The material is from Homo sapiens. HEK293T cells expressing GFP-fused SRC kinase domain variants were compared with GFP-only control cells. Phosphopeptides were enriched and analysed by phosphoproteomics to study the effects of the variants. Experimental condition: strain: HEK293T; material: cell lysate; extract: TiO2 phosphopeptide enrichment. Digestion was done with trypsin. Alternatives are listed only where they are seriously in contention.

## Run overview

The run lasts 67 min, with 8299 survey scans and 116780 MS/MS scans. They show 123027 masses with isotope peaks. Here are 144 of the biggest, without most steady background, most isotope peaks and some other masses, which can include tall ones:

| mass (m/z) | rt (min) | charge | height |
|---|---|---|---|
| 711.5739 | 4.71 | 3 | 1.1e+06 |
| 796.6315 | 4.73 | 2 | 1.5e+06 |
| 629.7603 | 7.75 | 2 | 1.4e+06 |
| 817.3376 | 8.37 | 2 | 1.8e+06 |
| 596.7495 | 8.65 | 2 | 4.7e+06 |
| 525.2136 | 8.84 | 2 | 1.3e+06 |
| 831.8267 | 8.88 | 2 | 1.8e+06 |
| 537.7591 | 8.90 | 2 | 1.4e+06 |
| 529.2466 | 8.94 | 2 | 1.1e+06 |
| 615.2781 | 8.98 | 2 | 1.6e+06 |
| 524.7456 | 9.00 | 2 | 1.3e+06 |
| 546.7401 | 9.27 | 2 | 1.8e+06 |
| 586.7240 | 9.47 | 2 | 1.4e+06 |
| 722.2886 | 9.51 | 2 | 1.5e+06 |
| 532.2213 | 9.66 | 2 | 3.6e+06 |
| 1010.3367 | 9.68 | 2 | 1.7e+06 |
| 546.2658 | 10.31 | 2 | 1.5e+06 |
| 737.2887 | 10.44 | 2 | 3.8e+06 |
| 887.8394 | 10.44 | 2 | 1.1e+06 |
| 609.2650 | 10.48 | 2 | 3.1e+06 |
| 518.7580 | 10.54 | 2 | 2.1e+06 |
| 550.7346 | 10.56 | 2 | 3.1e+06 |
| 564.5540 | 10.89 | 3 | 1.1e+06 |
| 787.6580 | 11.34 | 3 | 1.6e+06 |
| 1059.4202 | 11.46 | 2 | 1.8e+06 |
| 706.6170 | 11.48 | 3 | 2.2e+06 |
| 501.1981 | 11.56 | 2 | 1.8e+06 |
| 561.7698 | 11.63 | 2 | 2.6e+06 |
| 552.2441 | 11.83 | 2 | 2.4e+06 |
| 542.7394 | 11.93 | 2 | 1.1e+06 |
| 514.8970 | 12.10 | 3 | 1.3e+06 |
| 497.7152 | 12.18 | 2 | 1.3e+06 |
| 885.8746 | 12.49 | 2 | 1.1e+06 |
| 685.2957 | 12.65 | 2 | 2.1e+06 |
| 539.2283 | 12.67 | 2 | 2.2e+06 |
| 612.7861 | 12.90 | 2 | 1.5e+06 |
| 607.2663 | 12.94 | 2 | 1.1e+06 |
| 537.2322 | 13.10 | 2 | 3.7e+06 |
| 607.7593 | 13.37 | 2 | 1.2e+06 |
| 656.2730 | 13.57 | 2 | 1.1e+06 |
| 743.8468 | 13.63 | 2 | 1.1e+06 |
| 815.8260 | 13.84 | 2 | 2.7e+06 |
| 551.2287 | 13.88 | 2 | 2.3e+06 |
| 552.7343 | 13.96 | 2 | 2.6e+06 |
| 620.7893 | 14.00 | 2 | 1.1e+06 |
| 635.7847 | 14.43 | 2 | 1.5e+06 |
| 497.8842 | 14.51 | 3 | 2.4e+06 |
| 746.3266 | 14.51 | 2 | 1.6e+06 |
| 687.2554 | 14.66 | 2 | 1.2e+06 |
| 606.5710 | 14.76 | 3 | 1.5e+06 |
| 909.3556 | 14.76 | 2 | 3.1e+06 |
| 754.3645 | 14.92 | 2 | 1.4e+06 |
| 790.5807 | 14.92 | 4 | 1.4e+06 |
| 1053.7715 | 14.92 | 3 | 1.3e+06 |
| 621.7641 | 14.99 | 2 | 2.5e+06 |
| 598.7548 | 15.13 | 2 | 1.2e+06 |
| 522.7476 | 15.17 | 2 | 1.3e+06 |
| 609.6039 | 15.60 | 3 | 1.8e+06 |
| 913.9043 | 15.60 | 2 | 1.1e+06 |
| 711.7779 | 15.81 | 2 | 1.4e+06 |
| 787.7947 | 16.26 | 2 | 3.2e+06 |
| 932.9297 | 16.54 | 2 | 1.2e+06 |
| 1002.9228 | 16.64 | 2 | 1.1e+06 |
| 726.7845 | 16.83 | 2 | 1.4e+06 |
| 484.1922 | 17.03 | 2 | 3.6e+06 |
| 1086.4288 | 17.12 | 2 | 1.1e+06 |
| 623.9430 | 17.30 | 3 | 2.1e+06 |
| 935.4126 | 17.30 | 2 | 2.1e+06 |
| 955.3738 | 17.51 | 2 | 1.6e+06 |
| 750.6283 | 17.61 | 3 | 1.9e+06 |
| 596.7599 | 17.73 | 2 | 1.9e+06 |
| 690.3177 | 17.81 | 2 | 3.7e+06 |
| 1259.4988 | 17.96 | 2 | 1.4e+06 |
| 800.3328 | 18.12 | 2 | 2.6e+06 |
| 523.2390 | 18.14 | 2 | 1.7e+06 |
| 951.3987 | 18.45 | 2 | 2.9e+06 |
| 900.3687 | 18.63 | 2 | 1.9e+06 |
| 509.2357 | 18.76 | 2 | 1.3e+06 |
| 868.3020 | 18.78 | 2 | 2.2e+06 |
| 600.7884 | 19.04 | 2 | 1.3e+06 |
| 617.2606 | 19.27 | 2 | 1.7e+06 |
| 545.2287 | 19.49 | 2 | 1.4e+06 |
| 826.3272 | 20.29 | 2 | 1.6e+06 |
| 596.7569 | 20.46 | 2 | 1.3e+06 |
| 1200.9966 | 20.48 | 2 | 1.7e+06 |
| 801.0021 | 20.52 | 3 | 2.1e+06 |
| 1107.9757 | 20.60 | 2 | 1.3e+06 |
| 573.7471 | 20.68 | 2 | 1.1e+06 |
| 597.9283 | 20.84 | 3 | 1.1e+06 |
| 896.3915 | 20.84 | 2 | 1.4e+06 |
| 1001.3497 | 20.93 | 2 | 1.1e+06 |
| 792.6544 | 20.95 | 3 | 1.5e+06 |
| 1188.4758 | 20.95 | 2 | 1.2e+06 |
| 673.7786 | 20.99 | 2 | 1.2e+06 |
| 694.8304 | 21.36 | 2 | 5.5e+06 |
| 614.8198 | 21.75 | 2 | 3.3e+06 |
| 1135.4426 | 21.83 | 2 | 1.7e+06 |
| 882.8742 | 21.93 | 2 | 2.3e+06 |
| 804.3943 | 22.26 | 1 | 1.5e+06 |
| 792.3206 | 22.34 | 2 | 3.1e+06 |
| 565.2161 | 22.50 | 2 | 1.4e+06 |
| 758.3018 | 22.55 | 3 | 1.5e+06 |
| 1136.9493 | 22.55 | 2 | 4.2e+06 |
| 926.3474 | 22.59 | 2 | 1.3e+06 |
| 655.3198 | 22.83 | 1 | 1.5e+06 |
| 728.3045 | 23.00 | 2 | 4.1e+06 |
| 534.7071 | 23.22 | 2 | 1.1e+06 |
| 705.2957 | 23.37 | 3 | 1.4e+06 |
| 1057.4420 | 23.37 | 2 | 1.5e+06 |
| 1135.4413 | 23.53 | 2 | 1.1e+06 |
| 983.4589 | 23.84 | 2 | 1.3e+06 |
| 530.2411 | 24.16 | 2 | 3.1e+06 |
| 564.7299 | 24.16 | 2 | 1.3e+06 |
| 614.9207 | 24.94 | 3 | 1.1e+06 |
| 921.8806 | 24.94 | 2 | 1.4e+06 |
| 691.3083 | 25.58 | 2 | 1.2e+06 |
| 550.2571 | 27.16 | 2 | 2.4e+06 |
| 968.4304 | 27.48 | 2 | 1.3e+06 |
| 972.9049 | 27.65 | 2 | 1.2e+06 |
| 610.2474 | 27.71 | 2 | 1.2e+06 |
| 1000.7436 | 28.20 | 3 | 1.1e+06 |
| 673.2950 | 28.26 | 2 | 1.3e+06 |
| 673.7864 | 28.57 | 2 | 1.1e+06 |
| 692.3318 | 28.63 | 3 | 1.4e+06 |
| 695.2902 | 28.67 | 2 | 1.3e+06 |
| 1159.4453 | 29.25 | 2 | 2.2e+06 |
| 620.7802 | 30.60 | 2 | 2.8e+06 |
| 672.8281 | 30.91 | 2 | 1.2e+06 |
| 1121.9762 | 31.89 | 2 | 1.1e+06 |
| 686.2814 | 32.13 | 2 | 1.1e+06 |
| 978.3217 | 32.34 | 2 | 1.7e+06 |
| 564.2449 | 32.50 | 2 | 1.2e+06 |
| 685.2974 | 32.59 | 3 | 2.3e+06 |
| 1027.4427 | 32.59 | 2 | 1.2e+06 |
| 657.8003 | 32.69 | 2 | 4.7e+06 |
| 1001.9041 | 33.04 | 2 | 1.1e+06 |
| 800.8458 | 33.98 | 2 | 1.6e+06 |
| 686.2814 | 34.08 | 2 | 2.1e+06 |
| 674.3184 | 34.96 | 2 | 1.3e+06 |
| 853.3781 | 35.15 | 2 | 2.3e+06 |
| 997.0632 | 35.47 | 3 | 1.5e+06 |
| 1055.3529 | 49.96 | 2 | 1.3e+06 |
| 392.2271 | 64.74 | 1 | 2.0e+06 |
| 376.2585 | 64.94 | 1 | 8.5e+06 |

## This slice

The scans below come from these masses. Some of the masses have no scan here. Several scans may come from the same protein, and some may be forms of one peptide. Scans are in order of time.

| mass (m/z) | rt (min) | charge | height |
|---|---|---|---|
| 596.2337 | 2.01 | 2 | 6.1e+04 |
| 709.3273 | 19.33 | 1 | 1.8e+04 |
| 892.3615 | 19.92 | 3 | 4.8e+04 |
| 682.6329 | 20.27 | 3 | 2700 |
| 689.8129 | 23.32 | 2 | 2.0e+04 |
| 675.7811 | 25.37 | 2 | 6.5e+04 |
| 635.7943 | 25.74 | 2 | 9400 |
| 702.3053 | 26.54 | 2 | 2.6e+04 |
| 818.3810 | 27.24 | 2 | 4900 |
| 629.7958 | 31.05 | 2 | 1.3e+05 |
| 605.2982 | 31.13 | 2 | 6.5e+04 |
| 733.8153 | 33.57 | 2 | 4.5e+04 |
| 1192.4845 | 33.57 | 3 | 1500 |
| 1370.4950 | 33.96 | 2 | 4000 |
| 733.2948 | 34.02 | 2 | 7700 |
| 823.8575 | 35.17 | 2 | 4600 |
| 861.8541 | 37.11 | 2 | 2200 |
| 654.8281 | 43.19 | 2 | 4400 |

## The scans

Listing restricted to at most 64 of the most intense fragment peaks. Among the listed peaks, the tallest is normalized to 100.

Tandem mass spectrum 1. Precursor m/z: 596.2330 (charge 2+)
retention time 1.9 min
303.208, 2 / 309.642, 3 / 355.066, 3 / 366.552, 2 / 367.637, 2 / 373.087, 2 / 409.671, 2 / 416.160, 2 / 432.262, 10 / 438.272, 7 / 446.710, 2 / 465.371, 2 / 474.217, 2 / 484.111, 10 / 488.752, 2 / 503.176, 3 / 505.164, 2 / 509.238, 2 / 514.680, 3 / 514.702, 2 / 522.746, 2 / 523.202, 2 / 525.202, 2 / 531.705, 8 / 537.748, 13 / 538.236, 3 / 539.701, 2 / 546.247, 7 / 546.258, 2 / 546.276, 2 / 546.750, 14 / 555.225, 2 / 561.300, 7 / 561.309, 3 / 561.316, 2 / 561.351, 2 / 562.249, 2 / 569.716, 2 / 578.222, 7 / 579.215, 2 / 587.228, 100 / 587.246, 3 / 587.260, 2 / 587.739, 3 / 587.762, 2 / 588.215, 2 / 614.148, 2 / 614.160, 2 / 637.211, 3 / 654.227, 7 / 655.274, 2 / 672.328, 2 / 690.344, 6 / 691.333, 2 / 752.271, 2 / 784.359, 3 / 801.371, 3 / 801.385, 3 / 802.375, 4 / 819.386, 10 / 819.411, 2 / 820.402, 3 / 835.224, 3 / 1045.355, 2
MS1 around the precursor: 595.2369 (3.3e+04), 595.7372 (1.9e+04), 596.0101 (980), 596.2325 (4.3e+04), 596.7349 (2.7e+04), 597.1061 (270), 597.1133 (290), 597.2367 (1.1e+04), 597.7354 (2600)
Labelled peaks: y2 303.21 | b2-H2O 355.07 | b2 373.09 | y3 432.26 | b3-H2O 484.11 | y7-NH3++ 523.20 | y7++ 531.71 | y4 561.30 | prec-H2O++ 587.23 | y5-H2O 672.33 | y5 690.34 | y6-H2O 801.37 | y6 819.39 | b7 1045.36
Top hit: EY[Phospho]EEEERK (prob. 0.99)
Source protein: Hsp90 co-chaperone Cdc37 (CDC37, Q16543)

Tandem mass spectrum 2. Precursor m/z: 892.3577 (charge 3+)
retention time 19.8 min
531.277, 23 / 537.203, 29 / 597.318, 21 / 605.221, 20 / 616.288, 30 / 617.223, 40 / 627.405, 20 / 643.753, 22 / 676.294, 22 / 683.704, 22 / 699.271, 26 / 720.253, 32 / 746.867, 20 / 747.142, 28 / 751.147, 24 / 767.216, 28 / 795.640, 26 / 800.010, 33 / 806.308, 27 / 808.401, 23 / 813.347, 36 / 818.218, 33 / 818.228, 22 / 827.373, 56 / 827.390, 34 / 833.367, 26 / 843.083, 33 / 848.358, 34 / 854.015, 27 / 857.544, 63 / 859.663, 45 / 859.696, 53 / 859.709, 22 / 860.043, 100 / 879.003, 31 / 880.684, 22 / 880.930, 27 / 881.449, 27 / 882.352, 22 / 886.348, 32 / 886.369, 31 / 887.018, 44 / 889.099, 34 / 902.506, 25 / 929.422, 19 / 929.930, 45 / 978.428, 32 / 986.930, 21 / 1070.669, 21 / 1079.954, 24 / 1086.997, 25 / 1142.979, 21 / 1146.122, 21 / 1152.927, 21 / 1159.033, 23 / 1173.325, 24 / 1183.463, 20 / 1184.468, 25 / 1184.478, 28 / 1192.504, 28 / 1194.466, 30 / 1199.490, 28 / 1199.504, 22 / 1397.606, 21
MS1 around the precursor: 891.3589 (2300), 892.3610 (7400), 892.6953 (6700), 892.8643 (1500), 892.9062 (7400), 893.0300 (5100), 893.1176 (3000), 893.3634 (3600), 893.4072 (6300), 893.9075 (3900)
Labelled peaks: no ion series assigned
Top hit: no peptide assigned

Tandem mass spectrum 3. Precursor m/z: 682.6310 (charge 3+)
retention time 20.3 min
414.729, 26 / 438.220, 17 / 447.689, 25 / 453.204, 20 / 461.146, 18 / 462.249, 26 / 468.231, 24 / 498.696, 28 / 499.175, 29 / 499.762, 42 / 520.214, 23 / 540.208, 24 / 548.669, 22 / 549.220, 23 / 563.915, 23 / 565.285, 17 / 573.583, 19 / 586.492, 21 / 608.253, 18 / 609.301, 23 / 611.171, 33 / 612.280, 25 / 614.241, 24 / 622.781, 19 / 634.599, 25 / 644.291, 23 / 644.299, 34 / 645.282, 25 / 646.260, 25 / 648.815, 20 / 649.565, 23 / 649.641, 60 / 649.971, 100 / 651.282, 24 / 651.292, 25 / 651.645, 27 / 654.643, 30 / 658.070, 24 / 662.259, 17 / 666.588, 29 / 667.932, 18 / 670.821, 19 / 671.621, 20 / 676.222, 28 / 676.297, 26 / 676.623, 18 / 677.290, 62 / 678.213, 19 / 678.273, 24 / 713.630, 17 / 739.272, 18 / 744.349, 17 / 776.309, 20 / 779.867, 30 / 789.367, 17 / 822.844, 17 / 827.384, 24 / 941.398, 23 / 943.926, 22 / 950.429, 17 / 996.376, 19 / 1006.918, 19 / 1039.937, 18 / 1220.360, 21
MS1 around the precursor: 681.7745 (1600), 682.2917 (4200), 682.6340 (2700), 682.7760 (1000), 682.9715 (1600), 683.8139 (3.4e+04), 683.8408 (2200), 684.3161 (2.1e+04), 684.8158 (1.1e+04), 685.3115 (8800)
Labelled peaks: no ion series assigned
Top hit: no peptide assigned

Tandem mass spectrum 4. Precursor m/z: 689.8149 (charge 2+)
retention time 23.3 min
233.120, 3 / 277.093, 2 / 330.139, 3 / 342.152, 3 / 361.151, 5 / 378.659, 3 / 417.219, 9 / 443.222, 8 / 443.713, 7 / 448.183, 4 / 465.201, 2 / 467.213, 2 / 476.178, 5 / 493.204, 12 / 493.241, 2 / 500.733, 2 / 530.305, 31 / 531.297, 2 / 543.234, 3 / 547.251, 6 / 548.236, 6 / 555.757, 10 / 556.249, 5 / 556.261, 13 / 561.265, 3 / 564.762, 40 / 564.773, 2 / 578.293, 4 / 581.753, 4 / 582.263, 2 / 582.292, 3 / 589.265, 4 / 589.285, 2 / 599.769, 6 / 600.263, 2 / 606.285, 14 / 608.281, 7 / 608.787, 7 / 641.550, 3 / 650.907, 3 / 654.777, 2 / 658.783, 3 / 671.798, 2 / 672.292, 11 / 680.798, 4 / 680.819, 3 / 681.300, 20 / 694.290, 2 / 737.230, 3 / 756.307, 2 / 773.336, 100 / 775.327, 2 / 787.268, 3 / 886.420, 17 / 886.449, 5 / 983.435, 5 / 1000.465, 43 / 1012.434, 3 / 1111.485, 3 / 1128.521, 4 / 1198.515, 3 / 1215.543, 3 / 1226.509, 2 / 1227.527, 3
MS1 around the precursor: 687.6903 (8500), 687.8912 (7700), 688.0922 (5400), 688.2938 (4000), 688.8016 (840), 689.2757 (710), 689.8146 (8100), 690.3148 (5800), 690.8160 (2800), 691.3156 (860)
Labelled peaks: internal SQN 330.14 | b3-H2O 361.15 | y5-NH3++ 378.66 | y3 417.22 | internal SQNI 443.22 | y6++ 443.71 | b4-NH3 476.18 | b4 493.20 | y7++ 500.73 | y4 530.31 | y8-NH3++ 556.25 | y8++ 564.76 | a5 578.29 | b5-NH3 589.27 | y9-NH3++ 599.77 | b5 606.29 | y9++ 608.28 | y9++ iso1 608.79 | prec-H2O++ 680.80 | prec-NH3++ 681.30 | y5-NH3 756.31 | y5 773.34 | y6 886.42 | y7-NH3 983.44 | y7 1000.47 | y8-NH3 1111.49 | y8 1128.52 | y9-NH3 1198.52 | y9 1215.54
Top hit: YSQNIY[Phospho]IQNR (prob. 0.99)
Source protein: Plakophilin-2 (PKP2, Q99959)

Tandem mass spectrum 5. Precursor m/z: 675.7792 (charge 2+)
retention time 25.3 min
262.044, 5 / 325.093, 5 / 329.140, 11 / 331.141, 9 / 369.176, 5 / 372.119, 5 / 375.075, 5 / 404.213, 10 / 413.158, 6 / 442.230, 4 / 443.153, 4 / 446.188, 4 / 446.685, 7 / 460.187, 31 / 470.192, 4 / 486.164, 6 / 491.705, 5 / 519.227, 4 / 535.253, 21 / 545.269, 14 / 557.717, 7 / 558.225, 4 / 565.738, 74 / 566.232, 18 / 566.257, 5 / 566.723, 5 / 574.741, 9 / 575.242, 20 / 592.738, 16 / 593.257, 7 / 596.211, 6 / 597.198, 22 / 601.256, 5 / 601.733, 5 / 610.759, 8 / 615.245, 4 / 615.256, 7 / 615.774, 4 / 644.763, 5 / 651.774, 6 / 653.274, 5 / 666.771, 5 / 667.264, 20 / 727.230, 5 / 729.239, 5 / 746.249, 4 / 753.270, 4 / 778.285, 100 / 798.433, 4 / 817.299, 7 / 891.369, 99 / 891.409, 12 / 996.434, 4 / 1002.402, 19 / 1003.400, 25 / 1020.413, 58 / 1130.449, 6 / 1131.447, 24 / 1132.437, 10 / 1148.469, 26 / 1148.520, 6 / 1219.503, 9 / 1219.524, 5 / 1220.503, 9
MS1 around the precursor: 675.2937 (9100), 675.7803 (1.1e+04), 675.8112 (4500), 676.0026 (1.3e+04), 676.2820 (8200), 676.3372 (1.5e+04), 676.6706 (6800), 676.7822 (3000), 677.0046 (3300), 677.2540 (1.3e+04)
Labelled peaks: b3 331.14 | internal Y[Phospho]M 375.08 | y3 404.21 | internal AQEL 442.23 | y6++ 446.19 | b4 460.19 | internal ELY[Phospho] 486.16 | y4 535.25 | y8-H2O++ 565.74 | y8++ 574.74 | y9-H2O++ 601.26 | prec-H2O++ 666.77 | prec-NH3++ 667.26 | y5 778.29 | y6 891.37 | y7-H2O 1002.40 | y7 1020.41 | y8-NH3 1131.45 | y8 1148.47 | y9 1219.50 | y9 iso1 1220.50
Top hit: MAQELY[Phospho]MEQK (prob. 0.99)
Source protein: Eukaryotic translation initiation factor 3 subunit B (EIF3B, P55884)

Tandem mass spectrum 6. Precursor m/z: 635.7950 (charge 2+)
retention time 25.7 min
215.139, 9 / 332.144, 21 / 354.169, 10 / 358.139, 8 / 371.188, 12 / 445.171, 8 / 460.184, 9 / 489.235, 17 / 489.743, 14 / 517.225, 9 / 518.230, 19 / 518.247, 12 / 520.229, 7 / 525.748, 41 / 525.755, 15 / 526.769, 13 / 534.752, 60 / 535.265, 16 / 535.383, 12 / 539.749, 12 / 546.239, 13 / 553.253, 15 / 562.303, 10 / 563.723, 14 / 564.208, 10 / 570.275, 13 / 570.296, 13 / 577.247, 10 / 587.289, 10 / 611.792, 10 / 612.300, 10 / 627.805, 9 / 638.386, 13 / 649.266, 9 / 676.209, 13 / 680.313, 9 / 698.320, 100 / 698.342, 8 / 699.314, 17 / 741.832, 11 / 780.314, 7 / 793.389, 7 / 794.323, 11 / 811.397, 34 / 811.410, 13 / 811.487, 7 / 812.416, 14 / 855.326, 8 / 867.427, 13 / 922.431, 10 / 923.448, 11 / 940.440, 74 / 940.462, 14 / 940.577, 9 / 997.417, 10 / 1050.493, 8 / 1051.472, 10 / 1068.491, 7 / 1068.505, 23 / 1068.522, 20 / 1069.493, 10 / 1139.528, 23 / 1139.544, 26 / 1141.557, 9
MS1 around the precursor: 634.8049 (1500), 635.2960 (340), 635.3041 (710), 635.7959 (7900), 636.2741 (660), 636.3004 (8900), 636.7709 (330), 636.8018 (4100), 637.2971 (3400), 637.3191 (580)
Compared with scan 5, the neutral mass is about 79.97 Da lighter. The peaks in common include scan 5's b4 and y4. Moved by the same mass, divided by the ion's charge: scan 5's y5 to 698.32, y6 to 811.40, y7 to 940.44, y8 to 1068.51, y8++ to 534.75.
Labelled peaks: b4 460.18 | y4-NH3 518.23 | y8-H2O++ 525.75 | y8++ 534.75 | y4 535.27 | y9++ 570.28 | y5-H2O 680.31 | y5 698.32 | y6-H2O 793.39 | y6 811.40 | y7-H2O 922.43 | y7 940.44 | y8-H2O 1050.49 | y8-NH3 1051.47 | y8 1068.51 | y9 1139.54
Top hit: MAQELYMEQK (prob. 0.99)
Source protein: Eukaryotic translation initiation factor 3 subunit B (EIF3B, P55884)

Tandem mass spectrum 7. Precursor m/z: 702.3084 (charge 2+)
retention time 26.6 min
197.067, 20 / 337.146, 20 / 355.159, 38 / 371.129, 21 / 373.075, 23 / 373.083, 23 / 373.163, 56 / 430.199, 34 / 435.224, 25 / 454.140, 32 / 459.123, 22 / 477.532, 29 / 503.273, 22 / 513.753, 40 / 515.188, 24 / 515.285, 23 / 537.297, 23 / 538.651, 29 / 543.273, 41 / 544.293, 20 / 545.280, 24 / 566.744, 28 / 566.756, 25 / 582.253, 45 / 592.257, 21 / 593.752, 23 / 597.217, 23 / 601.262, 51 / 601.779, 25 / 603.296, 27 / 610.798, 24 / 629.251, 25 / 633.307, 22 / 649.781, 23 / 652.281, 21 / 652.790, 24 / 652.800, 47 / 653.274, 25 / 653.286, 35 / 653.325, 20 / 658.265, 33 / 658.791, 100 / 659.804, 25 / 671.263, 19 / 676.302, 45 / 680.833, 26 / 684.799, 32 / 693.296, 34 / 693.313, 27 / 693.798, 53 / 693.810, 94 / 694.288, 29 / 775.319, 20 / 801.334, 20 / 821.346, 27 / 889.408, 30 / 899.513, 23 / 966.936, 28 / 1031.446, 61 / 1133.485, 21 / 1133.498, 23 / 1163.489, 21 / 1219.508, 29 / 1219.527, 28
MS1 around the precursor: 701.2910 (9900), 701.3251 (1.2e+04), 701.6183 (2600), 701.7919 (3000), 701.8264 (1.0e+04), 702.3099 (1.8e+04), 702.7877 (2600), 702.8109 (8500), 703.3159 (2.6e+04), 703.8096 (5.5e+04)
Labelled peaks: b4-H2O 355.16 | b5 430.20 | y4 503.27 | internal TGLY[Phospho] 515.19 | a6 515.29 | b6 543.27 | y9++ 566.76 | y10-H2O++ 601.26 | y11-H2O++ 649.78 | prec-H3PO4++ 653.33 | y11++ 658.79 | prec-H2O++ 693.30 | prec-NH3++ 693.80 | y8 1031.45 | y10 1219.53
Top hit: SPSTGLY[Phospho]DNLEK (prob. 0.99)
Source protein: NAD-dependent protein deacetylase sirtuin-2 (SIRT2, Q8IXJ6)

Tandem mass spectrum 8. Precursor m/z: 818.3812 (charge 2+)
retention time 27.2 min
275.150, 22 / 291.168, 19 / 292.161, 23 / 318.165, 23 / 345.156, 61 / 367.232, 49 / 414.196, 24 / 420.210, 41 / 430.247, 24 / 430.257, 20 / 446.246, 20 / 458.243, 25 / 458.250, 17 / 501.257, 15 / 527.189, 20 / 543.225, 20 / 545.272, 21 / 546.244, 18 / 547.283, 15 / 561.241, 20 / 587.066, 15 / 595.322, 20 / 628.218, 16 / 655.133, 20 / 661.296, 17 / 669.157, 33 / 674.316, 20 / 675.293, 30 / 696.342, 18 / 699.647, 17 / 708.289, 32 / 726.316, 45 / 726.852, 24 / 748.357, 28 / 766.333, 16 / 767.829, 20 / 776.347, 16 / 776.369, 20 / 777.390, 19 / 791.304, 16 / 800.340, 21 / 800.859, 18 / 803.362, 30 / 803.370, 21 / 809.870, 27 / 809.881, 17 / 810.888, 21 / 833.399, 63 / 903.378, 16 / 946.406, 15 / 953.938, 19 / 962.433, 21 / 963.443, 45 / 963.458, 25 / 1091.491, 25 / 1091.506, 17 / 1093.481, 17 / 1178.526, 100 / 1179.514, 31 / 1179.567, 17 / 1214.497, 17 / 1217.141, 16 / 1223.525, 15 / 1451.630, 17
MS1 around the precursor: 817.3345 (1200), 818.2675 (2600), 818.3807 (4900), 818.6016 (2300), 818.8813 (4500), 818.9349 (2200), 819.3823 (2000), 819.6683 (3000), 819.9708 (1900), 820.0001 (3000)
Labelled peaks: y3 291.17 | b3 345.16 | internal GNEI 414.20 | y4 420.21 | a4 430.25 | b4 458.24 | b5 545.27 | y10++ 546.24 | b6 674.32 | y13++ 726.32 | y7 776.37 | b7 803.36 | prec-NH3++ 809.87 | y8 833.40 | y9 962.43 | y10 1091.49 | y11 1178.53 | y13 1451.63
Top hit: LAC[Carbamidomethyl]LSEEGNEIESGK (prob. 0.99)
Source protein: Exosome complex exonuclease RRP44 (DIS3, Q9Y2L1)

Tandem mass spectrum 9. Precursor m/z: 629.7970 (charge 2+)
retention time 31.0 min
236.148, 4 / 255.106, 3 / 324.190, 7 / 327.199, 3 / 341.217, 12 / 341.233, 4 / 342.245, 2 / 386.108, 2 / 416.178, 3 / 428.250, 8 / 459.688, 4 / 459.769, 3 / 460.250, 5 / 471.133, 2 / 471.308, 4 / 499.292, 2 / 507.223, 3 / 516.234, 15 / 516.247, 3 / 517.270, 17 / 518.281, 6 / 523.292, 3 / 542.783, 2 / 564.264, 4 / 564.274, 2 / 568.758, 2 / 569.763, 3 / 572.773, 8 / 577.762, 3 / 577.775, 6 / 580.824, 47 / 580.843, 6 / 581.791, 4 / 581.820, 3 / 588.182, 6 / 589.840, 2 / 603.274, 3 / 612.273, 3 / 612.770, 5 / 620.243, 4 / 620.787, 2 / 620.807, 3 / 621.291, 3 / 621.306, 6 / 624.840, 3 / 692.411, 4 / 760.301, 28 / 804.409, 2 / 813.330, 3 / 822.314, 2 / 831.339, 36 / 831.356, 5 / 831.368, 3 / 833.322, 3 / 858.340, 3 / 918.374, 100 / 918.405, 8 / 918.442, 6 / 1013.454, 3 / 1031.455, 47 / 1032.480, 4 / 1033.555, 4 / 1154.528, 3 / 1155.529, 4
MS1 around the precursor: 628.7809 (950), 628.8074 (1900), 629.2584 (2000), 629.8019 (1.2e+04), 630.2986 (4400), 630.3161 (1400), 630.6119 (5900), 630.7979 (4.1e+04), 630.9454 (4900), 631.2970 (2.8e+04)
Labelled peaks: b3-NH3 324.19 | b3 341.22 | y7++ 416.18 | b4 428.25 | y8++ 459.69 | y4 460.25 | b5 499.29 | y9-H2O++ 507.22 | y9++ 516.23 | y5 517.27 | y10-NH3++ 564.26 | y10++ 572.77 | prec-H2O++ 620.79 | prec-NH3++ 621.29 | y6 760.30 | y7-H2O 813.33 | y7 831.34 | y8 918.37 | y9-H2O 1013.45 | y9 1031.46
Top hit: NLLSAY[Phospho]GEVGR (prob. 0.99)
Source protein: Activator of basal transcription 1 (ABT1, Q9ULW3)

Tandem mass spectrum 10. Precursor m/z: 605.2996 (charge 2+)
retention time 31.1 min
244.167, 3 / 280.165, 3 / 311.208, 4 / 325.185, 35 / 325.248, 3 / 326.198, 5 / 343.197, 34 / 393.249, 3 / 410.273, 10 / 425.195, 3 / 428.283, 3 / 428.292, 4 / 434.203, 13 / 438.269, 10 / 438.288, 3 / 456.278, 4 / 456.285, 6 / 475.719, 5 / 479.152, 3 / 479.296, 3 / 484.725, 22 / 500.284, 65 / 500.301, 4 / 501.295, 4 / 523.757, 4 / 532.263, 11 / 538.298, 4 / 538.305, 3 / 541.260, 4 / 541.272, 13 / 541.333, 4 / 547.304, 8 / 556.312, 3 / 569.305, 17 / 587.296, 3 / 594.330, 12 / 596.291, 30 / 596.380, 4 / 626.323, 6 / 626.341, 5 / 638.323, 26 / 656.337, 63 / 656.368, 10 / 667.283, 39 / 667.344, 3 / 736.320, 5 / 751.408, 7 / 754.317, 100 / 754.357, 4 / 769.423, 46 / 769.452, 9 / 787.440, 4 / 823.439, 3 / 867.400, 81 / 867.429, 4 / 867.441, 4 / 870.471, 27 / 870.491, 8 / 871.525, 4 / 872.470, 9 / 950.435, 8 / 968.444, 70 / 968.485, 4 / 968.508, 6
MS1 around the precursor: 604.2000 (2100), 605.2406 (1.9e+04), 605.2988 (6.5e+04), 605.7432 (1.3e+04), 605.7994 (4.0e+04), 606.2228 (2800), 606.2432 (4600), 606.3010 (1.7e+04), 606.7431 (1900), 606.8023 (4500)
Labelled peaks: b4-H2O 325.19 | b4 343.20 | y7-H2O++ 425.20 | y7++ 434.20 | b5-H2O 438.27 | b5 456.28 | y8-H2O++ 475.72 | y8++ 484.73 | y4 500.28 | y9-H2O++ 532.26 | y9++ 541.27 | prec-H3PO4++ 556.31 | y5-H3PO4 569.31 | prec-H2O++ 596.29 | y6-H3PO4 656.34 | y5 667.28 | y6 754.32 | y7-H3PO4 769.42 | y7 867.40 | y8-H3PO4 870.47 | y8-H2O 950.44 | y8 968.44
Top hit: GALTLSS[Phospho]PEVR (prob. 0.99)
Source protein: Exosome complex exonuclease RRP44 (DIS3, Q9Y2L1)

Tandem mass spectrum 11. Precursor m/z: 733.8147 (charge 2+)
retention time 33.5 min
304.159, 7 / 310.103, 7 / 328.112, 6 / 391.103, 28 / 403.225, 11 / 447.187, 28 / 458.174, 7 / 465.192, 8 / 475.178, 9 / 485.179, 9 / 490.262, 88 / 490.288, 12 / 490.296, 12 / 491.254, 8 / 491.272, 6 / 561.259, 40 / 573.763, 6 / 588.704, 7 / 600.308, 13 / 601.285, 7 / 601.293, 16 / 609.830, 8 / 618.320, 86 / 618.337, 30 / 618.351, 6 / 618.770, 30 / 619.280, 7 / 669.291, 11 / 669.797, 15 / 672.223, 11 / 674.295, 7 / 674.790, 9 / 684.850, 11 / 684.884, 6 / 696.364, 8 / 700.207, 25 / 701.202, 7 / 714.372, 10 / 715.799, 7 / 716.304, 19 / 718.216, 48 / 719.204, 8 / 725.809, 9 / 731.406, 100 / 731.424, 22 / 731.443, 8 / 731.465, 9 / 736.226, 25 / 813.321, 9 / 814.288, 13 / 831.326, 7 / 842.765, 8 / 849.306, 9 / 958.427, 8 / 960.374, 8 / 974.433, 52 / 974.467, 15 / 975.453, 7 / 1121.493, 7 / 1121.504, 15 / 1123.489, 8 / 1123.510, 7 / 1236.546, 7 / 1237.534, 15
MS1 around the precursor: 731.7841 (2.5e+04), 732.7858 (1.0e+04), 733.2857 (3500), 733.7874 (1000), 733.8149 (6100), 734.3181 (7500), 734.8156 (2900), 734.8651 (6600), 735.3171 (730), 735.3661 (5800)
Labelled peaks: y2 304.16 | b3-H2O 328.11 | internal FY[Phospho] 391.10 | y3 403.23 | b4-H2O 475.18 | internal Y[Phospho]LQ 485.18 | y4 490.26 | y8++ 561.26 | y5-H2O 600.31 | y5-NH3 601.29 | y5 618.32 | y9++ 618.77 | y10++ 669.29 | y10++ iso1 669.80 | y6-NH3 714.37 | b5-H2O 718.22 | y6 731.41 | b5 736.23 | b6 849.31 | y7 974.43 | y8 1121.50 | y9 1236.55
Top hit: ETDFY[Phospho]LQSVER (prob. 0.99)
Source protein: Activator of basal transcription 1 (ABT1, Q9ULW3)

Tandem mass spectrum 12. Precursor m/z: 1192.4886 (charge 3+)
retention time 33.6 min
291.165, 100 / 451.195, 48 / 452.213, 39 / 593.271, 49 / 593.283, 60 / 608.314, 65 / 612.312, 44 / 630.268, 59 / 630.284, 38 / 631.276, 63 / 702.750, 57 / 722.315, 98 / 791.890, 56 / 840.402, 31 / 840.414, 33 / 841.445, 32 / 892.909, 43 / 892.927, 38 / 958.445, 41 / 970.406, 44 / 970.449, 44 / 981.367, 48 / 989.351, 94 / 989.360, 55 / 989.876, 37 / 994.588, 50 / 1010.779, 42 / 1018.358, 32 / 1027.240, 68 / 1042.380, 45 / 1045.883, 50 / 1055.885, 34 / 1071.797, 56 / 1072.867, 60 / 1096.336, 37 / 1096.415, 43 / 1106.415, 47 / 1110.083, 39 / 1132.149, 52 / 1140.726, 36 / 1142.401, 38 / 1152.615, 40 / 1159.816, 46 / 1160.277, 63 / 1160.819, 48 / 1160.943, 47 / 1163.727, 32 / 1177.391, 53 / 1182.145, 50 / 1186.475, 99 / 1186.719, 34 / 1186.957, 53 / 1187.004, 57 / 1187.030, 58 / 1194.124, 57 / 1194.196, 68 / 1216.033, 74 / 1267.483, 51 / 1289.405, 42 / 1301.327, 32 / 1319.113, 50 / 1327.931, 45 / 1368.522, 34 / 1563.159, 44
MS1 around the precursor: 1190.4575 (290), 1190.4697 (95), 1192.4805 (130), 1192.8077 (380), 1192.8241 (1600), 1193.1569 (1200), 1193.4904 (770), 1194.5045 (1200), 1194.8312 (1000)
Labelled peaks: y3 291.17 | y4 451.20 | y6 593.27 | b6 630.27 | y12++ 702.75 | y7 722.32 | b8 840.41 | y17++ 989.35 | y9 1018.36 | y18++ 1045.88 | y19++ 1096.42 | prec-H3PO4+++ 1159.82 | prec-H2O+++ 1186.48 | y24++ 1368.52
Top hit: AATEQEPLEGTEQTLDAEEEQEES[Phospho]EEAAC[Carbamidomethyl]GSK (prob. 0.90)
Source protein: Activator of basal transcription 1 (ABT1, Q9ULW3)

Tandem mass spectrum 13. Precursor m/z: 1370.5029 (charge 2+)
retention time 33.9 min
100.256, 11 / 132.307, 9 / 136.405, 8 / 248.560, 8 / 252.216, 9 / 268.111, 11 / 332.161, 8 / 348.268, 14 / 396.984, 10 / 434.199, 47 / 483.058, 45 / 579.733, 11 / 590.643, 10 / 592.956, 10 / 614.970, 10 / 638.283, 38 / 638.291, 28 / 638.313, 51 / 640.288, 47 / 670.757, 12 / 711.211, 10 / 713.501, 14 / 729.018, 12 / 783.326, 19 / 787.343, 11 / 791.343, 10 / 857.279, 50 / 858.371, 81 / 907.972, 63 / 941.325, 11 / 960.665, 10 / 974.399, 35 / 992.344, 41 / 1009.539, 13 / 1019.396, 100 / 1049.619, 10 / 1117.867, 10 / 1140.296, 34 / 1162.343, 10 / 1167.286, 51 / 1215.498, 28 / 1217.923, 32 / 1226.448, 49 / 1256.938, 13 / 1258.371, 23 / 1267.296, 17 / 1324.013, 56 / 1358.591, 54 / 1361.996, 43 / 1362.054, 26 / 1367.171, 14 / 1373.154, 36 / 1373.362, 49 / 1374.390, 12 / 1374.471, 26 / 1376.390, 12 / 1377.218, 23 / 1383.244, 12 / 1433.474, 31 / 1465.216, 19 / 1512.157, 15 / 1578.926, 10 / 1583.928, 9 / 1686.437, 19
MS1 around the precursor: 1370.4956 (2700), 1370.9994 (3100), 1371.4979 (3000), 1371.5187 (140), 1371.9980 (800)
Labelled peaks: y4 434.20 | y6 638.29 | y8 858.37 | y17-NH3++ 992.34 | prec-NH3++ 1362.00 | b14 1433.47
Top hit: GAYGGGYGGYDDY[Phospho]GGYNDGYGFGSDR (prob. 0.25); alternatively GAYGGGYGGY[Phospho]DDYGGYNDGYGFGSDR (prob. 0.10); alternatively GAYGGGYGGYDDYGGY[Phospho]NDGYGFGSDR (prob. 0.10); alternatively GAYGGGY[Phospho]GGYDDYGGYNDGYGFGSDR (prob. 0.05)
Source protein: Heterogeneous nuclear ribonucleoprotein H2 (HNRNPH2, P55795), if the peptide is right

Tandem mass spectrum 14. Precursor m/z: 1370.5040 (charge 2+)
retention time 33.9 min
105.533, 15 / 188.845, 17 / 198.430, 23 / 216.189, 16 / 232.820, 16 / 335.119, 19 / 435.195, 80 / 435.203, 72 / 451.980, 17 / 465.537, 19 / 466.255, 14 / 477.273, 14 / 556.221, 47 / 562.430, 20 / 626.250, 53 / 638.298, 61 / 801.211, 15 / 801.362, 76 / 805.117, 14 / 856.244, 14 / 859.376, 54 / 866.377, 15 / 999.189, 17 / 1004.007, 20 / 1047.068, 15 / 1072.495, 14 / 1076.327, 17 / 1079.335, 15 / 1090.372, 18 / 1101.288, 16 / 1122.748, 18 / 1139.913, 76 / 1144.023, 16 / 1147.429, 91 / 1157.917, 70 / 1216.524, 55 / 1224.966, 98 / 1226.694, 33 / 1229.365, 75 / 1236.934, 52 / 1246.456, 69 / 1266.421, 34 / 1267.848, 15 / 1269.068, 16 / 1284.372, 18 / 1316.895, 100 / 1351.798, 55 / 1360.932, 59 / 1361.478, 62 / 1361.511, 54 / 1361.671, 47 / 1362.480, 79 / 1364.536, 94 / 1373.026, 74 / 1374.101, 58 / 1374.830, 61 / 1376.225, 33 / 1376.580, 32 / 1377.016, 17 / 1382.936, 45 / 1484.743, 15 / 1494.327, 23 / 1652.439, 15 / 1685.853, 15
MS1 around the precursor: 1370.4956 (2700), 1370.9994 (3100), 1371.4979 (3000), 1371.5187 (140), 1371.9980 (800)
Labelled peaks: b7 626.25 | y6 638.30 | y7 801.36 | prec-H2O++ 1361.48 | y13 1364.54
Top hit: GAYGGGYGGYDDY[Phospho]GGYNDGYGFGSDR (prob. 0.25); alternatively GAYGGGYGGY[Phospho]DDYGGYNDGYGFGSDR (prob. 0.20); alternatively GAYGGGY[Phospho]GGYDDYGGYNDGYGFGSDR (prob. 0.10)
Source protein: Heterogeneous nuclear ribonucleoprotein H2 (HNRNPH2, P55795), if the peptide is right

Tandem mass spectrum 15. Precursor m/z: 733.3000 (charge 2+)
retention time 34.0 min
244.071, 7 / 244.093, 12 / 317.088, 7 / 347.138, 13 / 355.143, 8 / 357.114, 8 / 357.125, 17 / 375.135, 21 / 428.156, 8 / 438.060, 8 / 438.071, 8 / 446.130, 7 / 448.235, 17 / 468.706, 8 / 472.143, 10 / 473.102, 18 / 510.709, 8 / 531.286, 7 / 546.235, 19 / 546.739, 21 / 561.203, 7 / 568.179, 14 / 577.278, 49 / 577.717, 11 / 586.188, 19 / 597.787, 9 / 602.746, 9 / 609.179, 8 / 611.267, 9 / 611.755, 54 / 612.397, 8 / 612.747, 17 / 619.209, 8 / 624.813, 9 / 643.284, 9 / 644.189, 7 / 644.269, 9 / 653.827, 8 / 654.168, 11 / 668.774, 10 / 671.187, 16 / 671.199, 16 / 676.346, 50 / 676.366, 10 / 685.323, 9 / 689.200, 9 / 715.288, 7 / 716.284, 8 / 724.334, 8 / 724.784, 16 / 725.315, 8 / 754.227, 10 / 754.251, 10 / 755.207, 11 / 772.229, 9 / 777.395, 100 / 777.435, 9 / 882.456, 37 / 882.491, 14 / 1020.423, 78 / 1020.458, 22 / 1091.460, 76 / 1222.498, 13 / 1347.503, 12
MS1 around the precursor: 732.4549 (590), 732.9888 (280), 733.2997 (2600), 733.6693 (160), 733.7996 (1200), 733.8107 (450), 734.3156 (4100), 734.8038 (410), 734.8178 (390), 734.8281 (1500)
Labelled peaks: b2 244.09 | a3 347.14 | b3-H2O 357.13 | b3 375.14 | b4-H2O 428.16 | y3 448.24 | y8++ 546.24 | y8++ iso1 546.74 | y4 577.28 | y9-H2O++ 602.75 | y9++ 611.76 | y10++ 668.77 | b5-H2O 671.19 | y5 676.35 | b5 689.20 | prec-NH3++ 724.78 | y6 777.40 | y7 1020.42 | y8 1091.46 | y9 1222.50
Top hit: ENMAY[Phospho]TVEC[Carbamidomethyl]LR (prob. 0.99)
Source protein: Cytochrome b-c1 complex subunit 2, mitochondrial (UQCRC2, P22695)

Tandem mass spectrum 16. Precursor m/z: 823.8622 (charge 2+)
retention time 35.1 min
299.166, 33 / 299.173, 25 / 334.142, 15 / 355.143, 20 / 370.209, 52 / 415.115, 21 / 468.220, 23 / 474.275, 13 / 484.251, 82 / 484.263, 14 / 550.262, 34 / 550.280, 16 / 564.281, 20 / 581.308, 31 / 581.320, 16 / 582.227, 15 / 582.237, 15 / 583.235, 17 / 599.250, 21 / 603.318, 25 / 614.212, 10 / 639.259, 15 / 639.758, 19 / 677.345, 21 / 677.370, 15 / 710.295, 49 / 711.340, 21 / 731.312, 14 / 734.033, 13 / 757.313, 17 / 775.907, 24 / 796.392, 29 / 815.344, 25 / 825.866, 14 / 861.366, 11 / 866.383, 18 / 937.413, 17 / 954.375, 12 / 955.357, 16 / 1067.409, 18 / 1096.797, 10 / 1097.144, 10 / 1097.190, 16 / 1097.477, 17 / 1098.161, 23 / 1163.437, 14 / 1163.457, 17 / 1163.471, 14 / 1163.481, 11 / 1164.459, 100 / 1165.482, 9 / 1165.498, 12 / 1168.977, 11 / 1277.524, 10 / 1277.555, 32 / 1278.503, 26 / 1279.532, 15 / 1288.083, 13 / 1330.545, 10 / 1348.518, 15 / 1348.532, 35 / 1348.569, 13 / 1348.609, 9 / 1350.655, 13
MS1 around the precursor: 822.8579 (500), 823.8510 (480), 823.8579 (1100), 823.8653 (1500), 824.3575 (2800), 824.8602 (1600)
Labelled peaks: b3 299.17 | b4 370.21 | b5 484.25 | y4 550.26 | b6-NH3 564.28 | b6 581.31 | y8++ 582.24 | y9++ 639.26 | y9++ iso1 639.76 | b7-NH3 677.37 | y5 710.30 | y11++ 731.31 | prec-NH3++ 815.34 | b8 937.41 | y8 1163.46 | y9 1277.52 | y10-H2O 1330.55 | y10 1348.53
Top hit: NALANPLY[Phospho]C[Carbamidomethyl]PDYR (prob. 0.90)
Source protein: Cytochrome b-c1 complex subunit 2, mitochondrial (UQCRC2, P22695)

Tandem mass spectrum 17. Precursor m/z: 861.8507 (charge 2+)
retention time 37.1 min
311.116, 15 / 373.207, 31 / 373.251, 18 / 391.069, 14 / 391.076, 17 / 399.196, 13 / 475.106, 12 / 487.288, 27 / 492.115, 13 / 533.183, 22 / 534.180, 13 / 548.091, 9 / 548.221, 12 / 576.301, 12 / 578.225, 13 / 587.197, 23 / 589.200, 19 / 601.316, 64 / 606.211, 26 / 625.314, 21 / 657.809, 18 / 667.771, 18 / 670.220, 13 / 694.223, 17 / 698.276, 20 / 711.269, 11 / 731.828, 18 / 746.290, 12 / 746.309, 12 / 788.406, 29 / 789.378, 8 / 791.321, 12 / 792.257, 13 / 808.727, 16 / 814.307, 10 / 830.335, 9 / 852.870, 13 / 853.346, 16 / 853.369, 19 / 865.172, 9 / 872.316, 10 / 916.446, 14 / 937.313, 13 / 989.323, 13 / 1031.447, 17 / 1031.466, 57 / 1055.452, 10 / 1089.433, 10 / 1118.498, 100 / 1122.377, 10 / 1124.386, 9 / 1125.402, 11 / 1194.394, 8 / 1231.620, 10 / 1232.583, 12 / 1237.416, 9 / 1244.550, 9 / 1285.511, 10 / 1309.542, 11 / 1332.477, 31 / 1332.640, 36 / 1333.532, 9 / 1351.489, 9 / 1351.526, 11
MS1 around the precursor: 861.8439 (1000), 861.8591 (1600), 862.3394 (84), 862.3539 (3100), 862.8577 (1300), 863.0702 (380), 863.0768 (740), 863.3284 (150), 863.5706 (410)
Labelled peaks: y3 373.21 | b2 391.07 | b3 492.12 | b4-H2O 587.20 | y5 601.32 | y11-H2O++ 657.81 | y12-NH3++ 731.83 | prec-NH3++ 853.35 | y7 916.45 | y8 1031.47 | y9 1118.50 | b8 1122.38 | b9 1237.42 | b10-H2O 1332.48 | y11 1332.64
Top hit: Y[Phospho]M[Oxidation]TISDEWDIPEK (prob. 0.99)
Source protein: Eukaryotic translation initiation factor 3 subunit B (EIF3B, P55884)

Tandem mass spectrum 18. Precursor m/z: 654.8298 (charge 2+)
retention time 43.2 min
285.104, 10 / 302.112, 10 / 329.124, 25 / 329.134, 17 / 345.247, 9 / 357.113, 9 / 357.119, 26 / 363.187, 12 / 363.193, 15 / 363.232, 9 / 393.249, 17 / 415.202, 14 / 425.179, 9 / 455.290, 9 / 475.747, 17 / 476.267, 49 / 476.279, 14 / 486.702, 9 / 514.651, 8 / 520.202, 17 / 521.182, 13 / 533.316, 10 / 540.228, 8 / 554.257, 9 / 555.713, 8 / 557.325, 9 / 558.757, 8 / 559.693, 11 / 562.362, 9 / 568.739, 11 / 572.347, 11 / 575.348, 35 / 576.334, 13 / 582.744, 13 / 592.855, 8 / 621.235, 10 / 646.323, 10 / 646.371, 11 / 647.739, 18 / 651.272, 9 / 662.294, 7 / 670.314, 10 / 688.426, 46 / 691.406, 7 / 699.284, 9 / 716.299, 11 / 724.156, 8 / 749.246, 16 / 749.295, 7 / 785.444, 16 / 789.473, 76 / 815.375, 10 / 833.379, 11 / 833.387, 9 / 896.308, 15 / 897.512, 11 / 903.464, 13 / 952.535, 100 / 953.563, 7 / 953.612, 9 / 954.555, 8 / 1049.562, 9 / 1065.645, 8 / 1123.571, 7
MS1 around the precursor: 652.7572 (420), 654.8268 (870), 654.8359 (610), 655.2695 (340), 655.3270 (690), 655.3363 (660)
Labelled peaks: a2 329.12 | b2 357.12 | y3 363.19 | y4 476.27 | y9++ 533.32 | y5-H2O 557.33 | y5 575.35 | b4 621.24 | prec-NH3++ 646.32 | y6 688.43 | b5-H2O 716.30 | y7 789.47 | b6-H2O 815.38 | b6 833.39 | y8 952.54
Top hit: Y[Phospho]LYTLVITDK (prob. 0.99)
Source protein: Large ribosomal subunit protein eL38 (RPL38, P63173)

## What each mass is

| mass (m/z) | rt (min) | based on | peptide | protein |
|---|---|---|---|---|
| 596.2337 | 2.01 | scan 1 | EY[Phospho]EEEERK | CDC37 |
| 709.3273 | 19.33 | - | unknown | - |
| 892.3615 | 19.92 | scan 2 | unknown | - |
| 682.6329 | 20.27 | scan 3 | unknown | - |
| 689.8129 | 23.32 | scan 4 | YSQNIY[Phospho]IQNR | PKP2 |
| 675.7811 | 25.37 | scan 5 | MAQELY[Phospho]MEQK | EIF3B |
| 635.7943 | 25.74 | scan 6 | MAQELYMEQK | EIF3B |
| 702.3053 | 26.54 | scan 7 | SPSTGLY[Phospho]DNLEK | SIRT2 |
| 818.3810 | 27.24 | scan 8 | LAC[Carbamidomethyl]LSEEGNEIESGK | DIS3 |
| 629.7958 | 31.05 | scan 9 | NLLSAY[Phospho]GEVGR | ABT1 |
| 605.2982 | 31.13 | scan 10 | GALTLSS[Phospho]PEVR | DIS3 |
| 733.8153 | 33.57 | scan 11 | ETDFY[Phospho]LQSVER | ABT1 |
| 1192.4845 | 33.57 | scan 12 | AATEQEPLEGTEQTLDAEEEQEES[Phospho]EEAAC[Carbamidomethyl]GSK | ABT1 |
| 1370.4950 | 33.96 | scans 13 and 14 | GAYGGGYGGYDDY[Phospho]GGYNDGYGFGSDR (only a guess) | HNRNPH2, if the peptide is right |
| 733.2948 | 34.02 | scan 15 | ENMAY[Phospho]TVEC[Carbamidomethyl]LR | UQCRC2 |
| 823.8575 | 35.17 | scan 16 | NALANPLY[Phospho]C[Carbamidomethyl]PDYR | UQCRC2 |
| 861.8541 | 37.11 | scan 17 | Y[Phospho]M[Oxidation]TISDEWDIPEK | EIF3B |
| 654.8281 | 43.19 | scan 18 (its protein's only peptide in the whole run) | Y[Phospho]LYTLVITDK | RPL38 (rests on one peptide) |

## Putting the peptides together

- Scans 5, 6 and 17: 2 peptides of Eukaryotic translation initiation factor 3 subunit B (EIF3B, P55884). These scans cover residues 272-284 and 763-772 of its 814 residues.
- Scans 8 and 10: 2 peptides of Exosome complex exonuclease RRP44 (DIS3, Q9Y2L1). These scans cover residues 211-225 and 628-638 of its 958 residues.
- Scans 9, 11 and 12: 3 peptides of Activator of basal transcription 1 (ABT1, Q9ULW3). These scans cover residues 9-40, 64-74 and 181-191 of its 272 residues.
- Scans 15 and 16: 2 peptides of Cytochrome b-c1 complex subunit 2, mitochondrial (UQCRC2, P22695). These scans cover residues 117-127 and 184-196 of its 453 residues.